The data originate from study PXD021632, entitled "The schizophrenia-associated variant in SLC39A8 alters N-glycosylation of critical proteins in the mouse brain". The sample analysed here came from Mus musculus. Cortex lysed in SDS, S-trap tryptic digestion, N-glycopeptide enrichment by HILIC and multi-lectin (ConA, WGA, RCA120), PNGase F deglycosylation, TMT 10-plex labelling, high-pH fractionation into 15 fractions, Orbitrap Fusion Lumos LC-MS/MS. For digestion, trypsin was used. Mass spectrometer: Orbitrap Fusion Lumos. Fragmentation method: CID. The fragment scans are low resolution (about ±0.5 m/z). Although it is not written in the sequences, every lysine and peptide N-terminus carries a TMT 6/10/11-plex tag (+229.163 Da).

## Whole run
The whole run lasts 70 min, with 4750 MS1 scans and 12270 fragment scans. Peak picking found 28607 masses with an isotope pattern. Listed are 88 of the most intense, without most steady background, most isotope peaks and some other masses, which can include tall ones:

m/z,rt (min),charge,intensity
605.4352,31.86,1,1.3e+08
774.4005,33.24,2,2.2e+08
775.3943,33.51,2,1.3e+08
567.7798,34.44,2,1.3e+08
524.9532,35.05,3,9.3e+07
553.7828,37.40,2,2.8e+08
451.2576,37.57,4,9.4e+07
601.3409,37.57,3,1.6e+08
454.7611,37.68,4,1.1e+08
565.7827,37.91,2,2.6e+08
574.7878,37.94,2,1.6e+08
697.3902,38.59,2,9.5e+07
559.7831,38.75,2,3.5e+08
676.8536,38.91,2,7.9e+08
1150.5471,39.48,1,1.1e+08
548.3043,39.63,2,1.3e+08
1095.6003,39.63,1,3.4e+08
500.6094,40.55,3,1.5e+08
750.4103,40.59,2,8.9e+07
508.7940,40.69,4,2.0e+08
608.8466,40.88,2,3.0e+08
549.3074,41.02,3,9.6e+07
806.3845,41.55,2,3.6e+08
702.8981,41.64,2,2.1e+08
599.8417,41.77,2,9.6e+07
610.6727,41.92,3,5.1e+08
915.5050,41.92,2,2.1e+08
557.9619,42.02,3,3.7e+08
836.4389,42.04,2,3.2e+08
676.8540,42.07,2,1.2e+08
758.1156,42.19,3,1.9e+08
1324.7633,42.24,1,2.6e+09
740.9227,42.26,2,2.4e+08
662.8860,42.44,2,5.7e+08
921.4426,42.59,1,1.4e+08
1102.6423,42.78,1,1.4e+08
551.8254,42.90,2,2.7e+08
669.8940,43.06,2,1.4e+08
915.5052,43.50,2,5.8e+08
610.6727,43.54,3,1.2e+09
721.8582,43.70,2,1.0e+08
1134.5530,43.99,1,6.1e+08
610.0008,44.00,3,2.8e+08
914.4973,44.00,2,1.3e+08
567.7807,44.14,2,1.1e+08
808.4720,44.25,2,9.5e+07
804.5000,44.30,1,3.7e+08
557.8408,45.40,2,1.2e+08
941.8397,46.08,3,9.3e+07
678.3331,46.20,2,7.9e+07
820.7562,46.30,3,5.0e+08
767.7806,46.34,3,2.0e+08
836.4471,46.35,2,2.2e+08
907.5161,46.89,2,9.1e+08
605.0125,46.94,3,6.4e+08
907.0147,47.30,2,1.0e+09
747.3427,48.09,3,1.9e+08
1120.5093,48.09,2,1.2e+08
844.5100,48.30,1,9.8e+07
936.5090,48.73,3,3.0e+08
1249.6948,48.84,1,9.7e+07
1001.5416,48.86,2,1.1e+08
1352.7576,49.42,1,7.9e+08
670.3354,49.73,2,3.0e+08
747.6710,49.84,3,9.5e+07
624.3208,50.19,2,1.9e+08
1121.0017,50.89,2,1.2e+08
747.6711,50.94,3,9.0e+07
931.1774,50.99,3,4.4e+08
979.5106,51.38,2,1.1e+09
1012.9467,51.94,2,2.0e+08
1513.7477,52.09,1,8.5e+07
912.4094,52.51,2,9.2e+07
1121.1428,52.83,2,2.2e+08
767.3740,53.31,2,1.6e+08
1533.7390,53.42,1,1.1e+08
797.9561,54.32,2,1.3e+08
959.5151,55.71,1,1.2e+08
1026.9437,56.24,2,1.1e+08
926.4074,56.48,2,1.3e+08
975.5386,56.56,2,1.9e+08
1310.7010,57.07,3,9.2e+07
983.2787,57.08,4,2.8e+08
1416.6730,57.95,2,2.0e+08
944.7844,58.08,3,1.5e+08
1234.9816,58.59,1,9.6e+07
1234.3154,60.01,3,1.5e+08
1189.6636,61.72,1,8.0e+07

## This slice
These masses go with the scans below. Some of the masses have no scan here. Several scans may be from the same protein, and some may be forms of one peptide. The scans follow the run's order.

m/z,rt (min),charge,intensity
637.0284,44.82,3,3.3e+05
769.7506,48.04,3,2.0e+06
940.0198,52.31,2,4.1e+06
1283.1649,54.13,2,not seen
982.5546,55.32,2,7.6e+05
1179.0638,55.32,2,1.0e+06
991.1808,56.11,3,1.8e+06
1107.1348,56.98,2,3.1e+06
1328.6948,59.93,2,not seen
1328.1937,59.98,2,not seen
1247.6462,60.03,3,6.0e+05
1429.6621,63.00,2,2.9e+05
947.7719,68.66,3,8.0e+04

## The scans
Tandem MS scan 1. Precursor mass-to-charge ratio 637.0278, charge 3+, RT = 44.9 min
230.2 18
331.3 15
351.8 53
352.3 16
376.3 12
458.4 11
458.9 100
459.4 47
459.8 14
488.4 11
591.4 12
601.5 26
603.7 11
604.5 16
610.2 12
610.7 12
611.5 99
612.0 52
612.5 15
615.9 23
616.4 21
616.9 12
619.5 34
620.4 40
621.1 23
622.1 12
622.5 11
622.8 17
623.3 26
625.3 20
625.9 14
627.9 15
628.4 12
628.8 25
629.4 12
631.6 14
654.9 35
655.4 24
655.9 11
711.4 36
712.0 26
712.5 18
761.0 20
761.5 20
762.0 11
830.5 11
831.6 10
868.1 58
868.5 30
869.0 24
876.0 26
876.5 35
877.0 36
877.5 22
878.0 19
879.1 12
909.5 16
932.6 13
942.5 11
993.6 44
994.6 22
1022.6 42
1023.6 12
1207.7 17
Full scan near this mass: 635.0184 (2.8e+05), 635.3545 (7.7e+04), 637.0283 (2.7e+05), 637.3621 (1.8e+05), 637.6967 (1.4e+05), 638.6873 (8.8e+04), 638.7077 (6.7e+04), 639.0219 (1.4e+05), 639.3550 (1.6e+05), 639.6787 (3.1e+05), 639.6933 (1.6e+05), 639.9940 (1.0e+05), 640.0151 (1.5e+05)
Interpretation: KDVN[Deamidated]YTQIVVDR (fairly high)
From: Semaphorin-4D (Sema4d, O09126)
Fragment matches: 351.8 -> b2^2, 458.9 -> b4^2, 488.4 -> y4, 601.5 -> y5, 604.5 -> y10^2, 654.9 -> b7^2, 711.4 -> b8^2, 761.0 -> b9^2, 830.5 -> y7, 868.1 -> b11^2, 993.6 -> y8, 994.6 -> y8 isotope, 1207.7 -> y10

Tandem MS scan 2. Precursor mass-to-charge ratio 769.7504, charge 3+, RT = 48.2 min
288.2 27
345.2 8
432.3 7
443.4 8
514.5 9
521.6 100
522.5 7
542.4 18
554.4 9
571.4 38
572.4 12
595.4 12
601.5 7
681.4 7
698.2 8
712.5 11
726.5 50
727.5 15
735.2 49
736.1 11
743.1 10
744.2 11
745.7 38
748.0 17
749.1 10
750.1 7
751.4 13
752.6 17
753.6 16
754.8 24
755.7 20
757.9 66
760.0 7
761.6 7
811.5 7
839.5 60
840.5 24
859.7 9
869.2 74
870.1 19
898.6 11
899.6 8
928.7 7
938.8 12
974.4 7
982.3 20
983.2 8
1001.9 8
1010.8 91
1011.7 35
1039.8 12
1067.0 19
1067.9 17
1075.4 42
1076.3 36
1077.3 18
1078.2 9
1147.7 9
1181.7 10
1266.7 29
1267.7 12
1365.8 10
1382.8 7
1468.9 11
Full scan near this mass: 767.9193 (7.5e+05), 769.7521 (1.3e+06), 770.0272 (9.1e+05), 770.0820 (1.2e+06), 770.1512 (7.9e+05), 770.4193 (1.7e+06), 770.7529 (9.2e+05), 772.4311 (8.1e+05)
Interpretation: DSYMIPTNDLKPGELR (high)
From: Cytochrome c oxidase subunit 2 (Mtco2, P00405)
Fragment matches: 288.2 -> y2, 345.2 -> b1, 432.3 -> b2, 521.6 -> y7^2, 554.4 -> y5-NH3, 571.4 -> y5, 572.4 -> y5 isotope, 595.4 -> b3, 681.4 -> b10-H2O^2, 726.5 -> b4, 727.5 -> b4 isotope, 735.2 -> y11^2, 811.5 -> a5, 839.5 -> b5, 840.5 -> b5 isotope, 869.2 -> b11^2, 928.7 -> y6, 938.8 -> y14^2, 982.3 -> y15^2, 1010.8 -> b14^2, 1067.0 -> b15^2, 1266.7 -> b9, 1267.7 -> b9 isotope, 1468.9 -> y11

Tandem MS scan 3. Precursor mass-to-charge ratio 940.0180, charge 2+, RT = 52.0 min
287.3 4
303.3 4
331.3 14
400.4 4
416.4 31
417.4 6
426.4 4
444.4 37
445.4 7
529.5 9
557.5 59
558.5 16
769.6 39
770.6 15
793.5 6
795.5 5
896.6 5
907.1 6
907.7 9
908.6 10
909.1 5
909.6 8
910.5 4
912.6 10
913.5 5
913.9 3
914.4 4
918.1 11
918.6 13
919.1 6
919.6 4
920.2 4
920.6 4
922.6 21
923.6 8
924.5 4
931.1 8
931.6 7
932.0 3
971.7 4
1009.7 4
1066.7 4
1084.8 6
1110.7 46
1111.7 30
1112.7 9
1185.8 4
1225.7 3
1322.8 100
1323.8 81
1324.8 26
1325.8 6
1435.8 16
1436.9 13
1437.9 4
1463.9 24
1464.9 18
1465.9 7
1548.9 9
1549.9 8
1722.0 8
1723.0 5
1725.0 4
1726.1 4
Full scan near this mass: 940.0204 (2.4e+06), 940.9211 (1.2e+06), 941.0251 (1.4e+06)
Interpretation: TLLPN[Deamidated]TTLTYDIQR (high)
From: Glutamate receptor ionotropic, kainate 3 (Grik3, B1AS29)
Fragment matches: 331.3 -> b1, 416.4 -> y3 or a2, 426.4 -> b2-H2O, 444.4 -> b2, 445.4 -> b2 isotope, 529.5 -> a3, 557.5 -> b3, 558.5 -> b3 isotope, 769.6 -> b5, 770.6 -> b5 isotope, 795.5 -> y6, 908.6 -> y7, 931.1 -> precursor-H2O^2, 971.7 -> b7, 1009.7 -> y8, 1066.7 -> b8-H2O, 1084.8 -> b8, 1110.7 -> y9, 1111.7 -> y9 isotope, 1185.8 -> b9, 1225.7 -> y10, 1322.8 -> y11, 1323.8 -> y11 isotope, 1435.8 -> y12, 1436.9 -> y12 isotope, 1463.9 -> b11, 1464.9 -> b11 isotope, 1548.9 -> y13, 1549.9 -> y13 isotope

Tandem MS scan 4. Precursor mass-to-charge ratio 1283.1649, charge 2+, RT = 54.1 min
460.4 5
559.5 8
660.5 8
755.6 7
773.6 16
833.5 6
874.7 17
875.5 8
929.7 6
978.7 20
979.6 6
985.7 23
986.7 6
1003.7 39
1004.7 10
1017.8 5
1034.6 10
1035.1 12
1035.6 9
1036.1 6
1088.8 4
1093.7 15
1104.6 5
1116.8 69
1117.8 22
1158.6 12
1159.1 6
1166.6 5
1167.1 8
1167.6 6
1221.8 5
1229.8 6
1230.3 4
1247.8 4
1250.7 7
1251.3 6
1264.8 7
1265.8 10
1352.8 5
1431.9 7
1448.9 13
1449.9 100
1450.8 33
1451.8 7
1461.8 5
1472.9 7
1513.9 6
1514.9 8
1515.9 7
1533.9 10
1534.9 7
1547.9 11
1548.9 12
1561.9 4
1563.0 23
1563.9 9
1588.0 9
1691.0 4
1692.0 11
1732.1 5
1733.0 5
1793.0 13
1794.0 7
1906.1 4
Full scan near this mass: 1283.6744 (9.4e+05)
Interpretation: MVVTLTELPSGN[Deamidated]DTSGLEN[Deamidated]K (fairly high)
From: Glutamate receptor 2 (Gria2, P23819)
Fragment matches: 460.4 -> b2, 559.5 -> b3, 660.5 -> b4, 755.6 -> b5-H2O, 773.6 -> b5, 874.7 -> b6, 875.5 -> b6 isotope, 978.7 -> y7, 979.6 -> y7 isotope, 985.7 -> b7-H2O, 1003.7 -> b7, 1004.7 -> b7 isotope, 1088.8 -> a8, 1093.7 -> y8, 1116.8 -> b8, 1117.8 -> b8 isotope, 1247.8 -> y10-H2O, 1265.8 -> y10, 1352.8 -> y11, 1431.9 -> y12-H2O, 1449.9 -> y12, 1450.8 -> y12 isotope, 1472.9 -> b12, 1563.0 -> y13, 1563.9 -> y13 isotope, 1588.0 -> b13, 1692.0 -> y14, 1793.0 -> y15, 1794.0 -> y15 isotope, 1906.1 -> y16

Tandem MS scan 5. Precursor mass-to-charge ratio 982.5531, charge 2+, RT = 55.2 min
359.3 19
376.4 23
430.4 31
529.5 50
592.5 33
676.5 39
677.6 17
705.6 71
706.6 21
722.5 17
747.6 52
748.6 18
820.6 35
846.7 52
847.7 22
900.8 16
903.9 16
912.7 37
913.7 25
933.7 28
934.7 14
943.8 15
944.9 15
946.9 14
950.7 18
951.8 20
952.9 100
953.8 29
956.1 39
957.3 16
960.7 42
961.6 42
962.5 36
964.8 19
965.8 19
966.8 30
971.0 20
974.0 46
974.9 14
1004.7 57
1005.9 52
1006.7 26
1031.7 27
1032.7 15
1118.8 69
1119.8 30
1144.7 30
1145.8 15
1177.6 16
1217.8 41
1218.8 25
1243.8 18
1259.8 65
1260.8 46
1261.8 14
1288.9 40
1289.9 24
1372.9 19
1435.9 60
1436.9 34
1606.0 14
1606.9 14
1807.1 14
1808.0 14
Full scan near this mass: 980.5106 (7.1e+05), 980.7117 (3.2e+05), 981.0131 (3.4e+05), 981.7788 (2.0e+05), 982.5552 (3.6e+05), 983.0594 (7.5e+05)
Interpretation: EAVFAVNALN[Deamidated]ISEK (high)
From: Semaphorin-4D (Sema4d, O09126)
Fragment matches: 359.3 -> b1, 376.4 -> y1, 430.4 -> b2, 529.5 -> b3, 592.5 -> y3, 676.5 -> b4, 677.6 -> b4 isotope, 705.6 -> y4, 706.6 -> y4 isotope, 747.6 -> b5, 748.6 -> b5 isotope, 820.6 -> y5, 846.7 -> b6, 847.7 -> b6 isotope, 933.7 -> y6, 934.7 -> y6 isotope, 960.7 -> b7, 974.0 -> precursor-H2O^2, 1004.7 -> y7, 1031.7 -> b8, 1032.7 -> b8 isotope, 1118.8 -> y8, 1119.8 -> y8 isotope, 1144.7 -> b9, 1145.8 -> b9 isotope, 1217.8 -> y9, 1218.8 -> y9 isotope, 1259.8 -> b10, 1260.8 -> b10 isotope, 1288.9 -> y10, 1289.9 -> y10 isotope, 1372.9 -> b11, 1435.9 -> y11, 1436.9 -> y11 isotope, 1606.0 -> y13, 1606.9 -> y13 isotope

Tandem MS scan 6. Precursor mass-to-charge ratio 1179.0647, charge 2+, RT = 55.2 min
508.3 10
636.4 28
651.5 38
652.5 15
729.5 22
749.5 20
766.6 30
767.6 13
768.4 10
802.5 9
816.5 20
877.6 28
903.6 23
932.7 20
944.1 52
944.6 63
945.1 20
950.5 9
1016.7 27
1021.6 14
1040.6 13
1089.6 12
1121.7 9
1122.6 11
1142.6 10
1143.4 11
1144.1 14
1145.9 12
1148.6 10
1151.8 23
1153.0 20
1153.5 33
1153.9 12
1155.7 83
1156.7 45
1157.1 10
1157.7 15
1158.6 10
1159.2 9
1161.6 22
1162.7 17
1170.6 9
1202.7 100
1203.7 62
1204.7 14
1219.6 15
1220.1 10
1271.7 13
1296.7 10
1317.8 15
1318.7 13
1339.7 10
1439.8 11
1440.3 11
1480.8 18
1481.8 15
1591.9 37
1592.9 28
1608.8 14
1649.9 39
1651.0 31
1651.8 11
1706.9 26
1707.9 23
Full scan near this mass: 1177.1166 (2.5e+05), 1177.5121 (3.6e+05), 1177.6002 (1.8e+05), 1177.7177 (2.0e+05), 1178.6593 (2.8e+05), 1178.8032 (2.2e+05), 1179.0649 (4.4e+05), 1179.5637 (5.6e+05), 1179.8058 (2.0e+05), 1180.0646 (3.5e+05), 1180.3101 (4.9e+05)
Interpretation: MFQIQYN[Deamidated]GTYDDTLVYR (high)
From: Leucine-rich repeat and fibronectin type-III domain-containing protein 5 (Lrfn5, Q8BXA0)
Fragment matches: 508.3 -> b2, 636.4 -> b3, 651.5 -> y5, 652.5 -> y5 isotope, 749.5 -> b4, 766.6 -> y6, 767.6 -> y6 isotope, 877.6 -> b5, 1040.6 -> b6, 1155.7 -> b7, 1156.7 -> b7 isotope, 1202.7 -> y10, 1203.7 -> y10 isotope, 1296.7 -> b9-NH3, 1317.8 -> y11, 1318.7 -> y11 isotope, 1480.8 -> y12, 1481.8 -> y12 isotope, 1591.9 -> b11, 1592.9 -> b11 isotope, 1608.8 -> y13, 1706.9 -> b12, 1707.9 -> b12 isotope

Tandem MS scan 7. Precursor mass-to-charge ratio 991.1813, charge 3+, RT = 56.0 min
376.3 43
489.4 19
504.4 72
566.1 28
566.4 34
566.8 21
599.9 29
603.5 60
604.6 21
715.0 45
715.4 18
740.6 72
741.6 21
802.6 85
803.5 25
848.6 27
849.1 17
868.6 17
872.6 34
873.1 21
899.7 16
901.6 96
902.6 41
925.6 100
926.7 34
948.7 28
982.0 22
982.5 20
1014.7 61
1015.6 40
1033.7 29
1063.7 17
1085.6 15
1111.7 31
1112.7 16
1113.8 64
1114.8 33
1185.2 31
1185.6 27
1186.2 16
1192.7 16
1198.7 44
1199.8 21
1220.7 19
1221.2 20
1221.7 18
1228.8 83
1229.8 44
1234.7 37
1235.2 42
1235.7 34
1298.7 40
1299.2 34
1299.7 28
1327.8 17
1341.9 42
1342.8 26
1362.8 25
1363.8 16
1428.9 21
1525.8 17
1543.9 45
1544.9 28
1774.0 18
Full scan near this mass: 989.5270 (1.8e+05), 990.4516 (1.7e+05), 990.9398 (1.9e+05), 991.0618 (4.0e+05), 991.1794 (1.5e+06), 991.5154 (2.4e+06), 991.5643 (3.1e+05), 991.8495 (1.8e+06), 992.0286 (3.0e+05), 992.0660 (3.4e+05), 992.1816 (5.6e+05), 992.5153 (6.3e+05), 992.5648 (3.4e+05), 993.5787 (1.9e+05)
Interpretation: TENLDVIVN[Deamidated]ISDTESWGQHVQK (fairly high)
From: Sodium/potassium-transporting ATPase subunit beta-2 (Atp1b2, P14231)
Fragment matches: 376.3 -> y1, 504.4 -> y2, 599.9 -> y8^2, 603.5 -> y3, 604.6 -> y3 isotope, 715.0 -> b11^2, 740.6 -> y4, 741.6 -> y4 isotope, 802.6 -> b5, 803.5 -> b5 isotope, 868.6 -> y5, 872.6 -> y13^2, 901.6 -> b6, 902.6 -> b6 isotope, 925.6 -> y6, 926.7 -> y6 isotope, 1014.7 -> b7, 1015.6 -> b7 isotope, 1085.6 -> y17^2, 1111.7 -> y7, 1112.7 -> y7 isotope, 1113.8 -> b8, 1114.8 -> b8 isotope, 1185.2 -> b19^2, 1198.7 -> y8, 1228.8 -> b9, 1229.8 -> b9 isotope, 1234.7 -> b20^2, 1298.7 -> b21^2, 1327.8 -> y9, 1341.9 -> b10, 1342.8 -> b10 isotope, 1428.9 -> y10 or b11, 1525.8 -> y11-H2O or b12-H2O, 1543.9 -> b12 or y11, 1774.0 -> b14

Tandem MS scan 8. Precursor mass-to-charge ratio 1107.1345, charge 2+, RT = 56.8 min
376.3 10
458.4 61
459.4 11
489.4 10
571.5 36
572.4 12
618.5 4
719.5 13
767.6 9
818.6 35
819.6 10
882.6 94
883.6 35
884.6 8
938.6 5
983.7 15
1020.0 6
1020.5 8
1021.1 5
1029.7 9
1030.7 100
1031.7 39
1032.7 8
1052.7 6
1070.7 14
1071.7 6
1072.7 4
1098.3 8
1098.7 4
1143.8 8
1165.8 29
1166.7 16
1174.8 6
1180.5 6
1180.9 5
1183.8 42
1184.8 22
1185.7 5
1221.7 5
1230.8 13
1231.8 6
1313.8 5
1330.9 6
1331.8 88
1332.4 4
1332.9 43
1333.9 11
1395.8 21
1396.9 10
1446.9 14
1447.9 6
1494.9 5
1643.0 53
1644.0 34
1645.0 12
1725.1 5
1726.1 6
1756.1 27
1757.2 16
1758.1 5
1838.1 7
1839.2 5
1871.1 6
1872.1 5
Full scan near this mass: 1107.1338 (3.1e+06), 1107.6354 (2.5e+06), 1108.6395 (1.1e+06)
Interpretation: LDLPVN[Deamidated]TSIPN[Deamidated]VTEIK (high)
From: Integrin alpha-1 (Itga1, Q3V3R4)
Fragment matches: 376.3 -> y1, 458.4 -> b2, 459.4 -> b2 isotope, 489.4 -> y2, 571.5 -> b3, 572.4 -> b3 isotope, 618.5 -> y3, 719.5 -> y4, 767.6 -> b5, 818.6 -> y5, 819.6 -> y5 isotope, 882.6 -> b6, 883.6 -> b6 isotope, 983.7 -> b7, 1030.7 -> y7, 1031.7 -> y7 isotope, 1052.7 -> b8-H2O, 1070.7 -> b8, 1071.7 -> b8 isotope, 1098.3 -> precursor-H2O^2, 1143.8 -> y8, 1165.8 -> b9-H2O, 1183.8 -> b9, 1184.8 -> b9 isotope, 1230.8 -> y9, 1231.8 -> y9 isotope, 1313.8 -> y10-H2O, 1331.8 -> y10, 1395.8 -> b11, 1396.9 -> b11 isotope, 1446.9 -> y11, 1447.9 -> y11 isotope, 1494.9 -> b12, 1643.0 -> y13, 1644.0 -> y13 isotope, 1725.1 -> b14, 1726.1 -> b14 isotope, 1756.1 -> y14, 1757.2 -> y14 isotope, 1838.1 -> b15, 1839.2 -> b15 isotope, 1871.1 -> y15, 1872.1 -> y15 isotope

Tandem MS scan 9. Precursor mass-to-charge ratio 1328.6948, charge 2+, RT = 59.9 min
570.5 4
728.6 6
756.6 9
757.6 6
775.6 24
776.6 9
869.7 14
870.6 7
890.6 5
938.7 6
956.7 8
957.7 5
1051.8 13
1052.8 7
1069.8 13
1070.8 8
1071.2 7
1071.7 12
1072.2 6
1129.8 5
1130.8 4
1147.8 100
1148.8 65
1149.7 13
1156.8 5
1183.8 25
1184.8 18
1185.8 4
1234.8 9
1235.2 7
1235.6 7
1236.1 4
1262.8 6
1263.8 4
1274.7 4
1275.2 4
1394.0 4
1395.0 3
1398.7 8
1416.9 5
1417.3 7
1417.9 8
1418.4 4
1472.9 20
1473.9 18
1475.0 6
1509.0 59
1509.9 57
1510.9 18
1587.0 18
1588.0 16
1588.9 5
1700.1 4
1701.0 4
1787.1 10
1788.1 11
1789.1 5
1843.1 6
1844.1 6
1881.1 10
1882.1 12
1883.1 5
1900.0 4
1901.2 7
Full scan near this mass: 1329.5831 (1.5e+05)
Interpretation: DPAGWLSINPIN[Deamidated]GTVDTTAVLDR picked at isotope +1 (fairly high)
From: Cadherin-13 (Cdh13, Q9WTR5)
Fragment matches: 570.5 -> b4, 728.6 -> a5, 756.6 -> b5, 775.6 -> y7, 776.6 -> y7 isotope, 869.7 -> b6, 870.6 -> b6 isotope, 890.6 -> y8, 938.7 -> b7-H2O, 956.7 -> b7, 957.7 -> b7 isotope, 1051.8 -> b8-H2O, 1069.8 -> b8, 1070.8 -> b8 isotope, 1129.8 -> y11-H2O, 1147.8 -> y11, 1148.8 -> y11 isotope, 1183.8 -> b9, 1184.8 -> b9 isotope, 1394.0 -> b11, 1395.0 -> b11 isotope, 1472.9 -> y14, 1473.9 -> y14 isotope, 1509.0 -> b12, 1509.9 -> b12 isotope, 1587.0 -> y15, 1588.0 -> y15 isotope, 1700.1 -> y16, 1701.0 -> y16 isotope, 1787.1 -> y17, 1788.1 -> y17 isotope, 1881.1 -> b16

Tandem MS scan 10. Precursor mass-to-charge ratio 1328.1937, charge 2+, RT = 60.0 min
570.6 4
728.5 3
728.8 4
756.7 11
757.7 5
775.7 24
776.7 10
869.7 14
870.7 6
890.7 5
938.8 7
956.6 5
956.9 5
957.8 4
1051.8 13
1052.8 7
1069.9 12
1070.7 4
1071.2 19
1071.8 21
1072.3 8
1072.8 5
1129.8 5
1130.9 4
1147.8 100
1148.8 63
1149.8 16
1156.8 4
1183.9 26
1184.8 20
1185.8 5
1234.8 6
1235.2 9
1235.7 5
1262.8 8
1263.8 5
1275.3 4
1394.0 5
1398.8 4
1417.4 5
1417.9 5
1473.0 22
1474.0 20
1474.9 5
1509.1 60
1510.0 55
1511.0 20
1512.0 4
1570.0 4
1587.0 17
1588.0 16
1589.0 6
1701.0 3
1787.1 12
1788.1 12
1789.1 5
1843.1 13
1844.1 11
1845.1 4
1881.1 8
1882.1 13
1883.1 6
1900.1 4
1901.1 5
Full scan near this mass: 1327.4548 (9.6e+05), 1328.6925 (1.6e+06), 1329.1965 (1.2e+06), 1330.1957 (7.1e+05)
Interpretation: DPAGWLSINPIN[Deamidated]GTVDTTAVLDR (high)
From: Cadherin-13 (Cdh13, Q9WTR5)
Fragment matches: 570.6 -> b4, 756.7 -> b5, 775.7 -> y7, 776.7 -> y7 isotope, 869.7 -> b6, 870.7 -> b6 isotope, 890.7 -> y8, 938.8 -> b7-H2O, 1051.8 -> b8-H2O, 1069.9 -> b8, 1070.7 -> b8 isotope, 1129.8 -> y11-H2O, 1147.8 -> y11, 1148.8 -> y11 isotope, 1183.9 -> b9, 1184.8 -> b9 isotope, 1394.0 -> b11, 1473.0 -> y14, 1474.0 -> y14 isotope, 1509.1 -> b12, 1510.0 -> b12 isotope, 1570.0 -> y15-NH3, 1587.0 -> y15, 1588.0 -> y15 isotope, 1787.1 -> y17, 1788.1 -> y17 isotope, 1881.1 -> b16, 1882.1 -> y18-H2O, 1900.1 -> y18, 1901.1 -> y18 isotope

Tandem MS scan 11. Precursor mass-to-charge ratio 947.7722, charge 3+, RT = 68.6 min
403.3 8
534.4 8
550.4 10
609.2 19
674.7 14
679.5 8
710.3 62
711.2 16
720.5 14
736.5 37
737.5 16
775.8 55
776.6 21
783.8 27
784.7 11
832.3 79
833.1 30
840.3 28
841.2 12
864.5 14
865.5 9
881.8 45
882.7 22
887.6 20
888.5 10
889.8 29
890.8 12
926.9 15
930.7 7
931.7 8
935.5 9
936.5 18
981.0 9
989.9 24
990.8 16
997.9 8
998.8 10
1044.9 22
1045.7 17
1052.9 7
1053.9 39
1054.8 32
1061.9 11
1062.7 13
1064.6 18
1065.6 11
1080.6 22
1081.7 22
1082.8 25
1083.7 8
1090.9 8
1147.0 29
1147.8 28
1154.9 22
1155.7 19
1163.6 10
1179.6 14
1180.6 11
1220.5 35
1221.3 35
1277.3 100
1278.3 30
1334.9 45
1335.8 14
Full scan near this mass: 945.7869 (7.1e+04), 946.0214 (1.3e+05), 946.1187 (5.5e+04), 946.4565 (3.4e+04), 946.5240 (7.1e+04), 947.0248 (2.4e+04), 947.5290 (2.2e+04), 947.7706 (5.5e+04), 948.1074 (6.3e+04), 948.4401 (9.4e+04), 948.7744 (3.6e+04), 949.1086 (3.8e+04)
Interpretation: ELHDMFVDMAMLVESQGEM[Oxidation]IDR (fairly high)
From: Syntaxin-1B (Stx1b, P61264)
Fragment matches: 403.3 -> y3, 550.4 -> y4, 609.2 -> b3 or b8^2, 679.5 -> y5, 710.3 -> b10^2, 736.5 -> y6, 737.5 -> y6 isotope, 775.8 -> b11^2, 832.3 -> b12^2, 864.5 -> y7, 865.5 -> y7 isotope, 881.8 -> b13^2, 989.9 -> b15^2, 1053.9 -> b16^2, 1080.6 -> y9, 1147.0 -> b18^2, 1179.6 -> y10, 1180.6 -> y10 isotope, 1220.5 -> b19^2

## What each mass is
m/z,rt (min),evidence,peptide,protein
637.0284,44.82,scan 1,KDVN[Deamidated]YTQIVVDR,Sema4d
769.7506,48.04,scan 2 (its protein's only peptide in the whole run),DSYMIPTNDLKPGELR,Mtco2 (rests on one peptide)
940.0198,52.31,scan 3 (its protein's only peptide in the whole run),TLLPN[Deamidated]TTLTYDIQR,Grik3 (rests on one peptide)
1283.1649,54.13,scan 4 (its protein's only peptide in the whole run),MVVTLTELPSGN[Deamidated]DTSGLEN[Deamidated]K,Gria2 (rests on one peptide)
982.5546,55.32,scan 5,EAVFAVNALN[Deamidated]ISEK,Sema4d
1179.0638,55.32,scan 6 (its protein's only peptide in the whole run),MFQIQYN[Deamidated]GTYDDTLVYR,Lrfn5 (rests on one peptide)
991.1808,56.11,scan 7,TENLDVIVN[Deamidated]ISDTESWGQHVQK,Atp1b2
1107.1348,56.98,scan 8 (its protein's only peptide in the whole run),LDLPVN[Deamidated]TSIPN[Deamidated]VTEIK,Itga1 (rests on one peptide)
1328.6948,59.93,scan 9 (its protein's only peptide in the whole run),DPAGWLSINPIN[Deamidated]GTVDTTAVLDR picked at isotope +1,Cdh13 (rests on one peptide)
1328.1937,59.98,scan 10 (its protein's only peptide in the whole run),DPAGWLSINPIN[Deamidated]GTVDTTAVLDR,Cdh13 (rests on one peptide)
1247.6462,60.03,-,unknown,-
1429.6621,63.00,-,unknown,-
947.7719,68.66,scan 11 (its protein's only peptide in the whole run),ELHDMFVDMAMLVESQGEM[Oxidation]IDR,Stx1b (rests on one peptide)

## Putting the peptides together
- Scans 1 and 5: 2 peptides of Semaphorin-4D (Sema4d, O09126). These scans cover residues 68-81 and 416-427 of its 861 residues.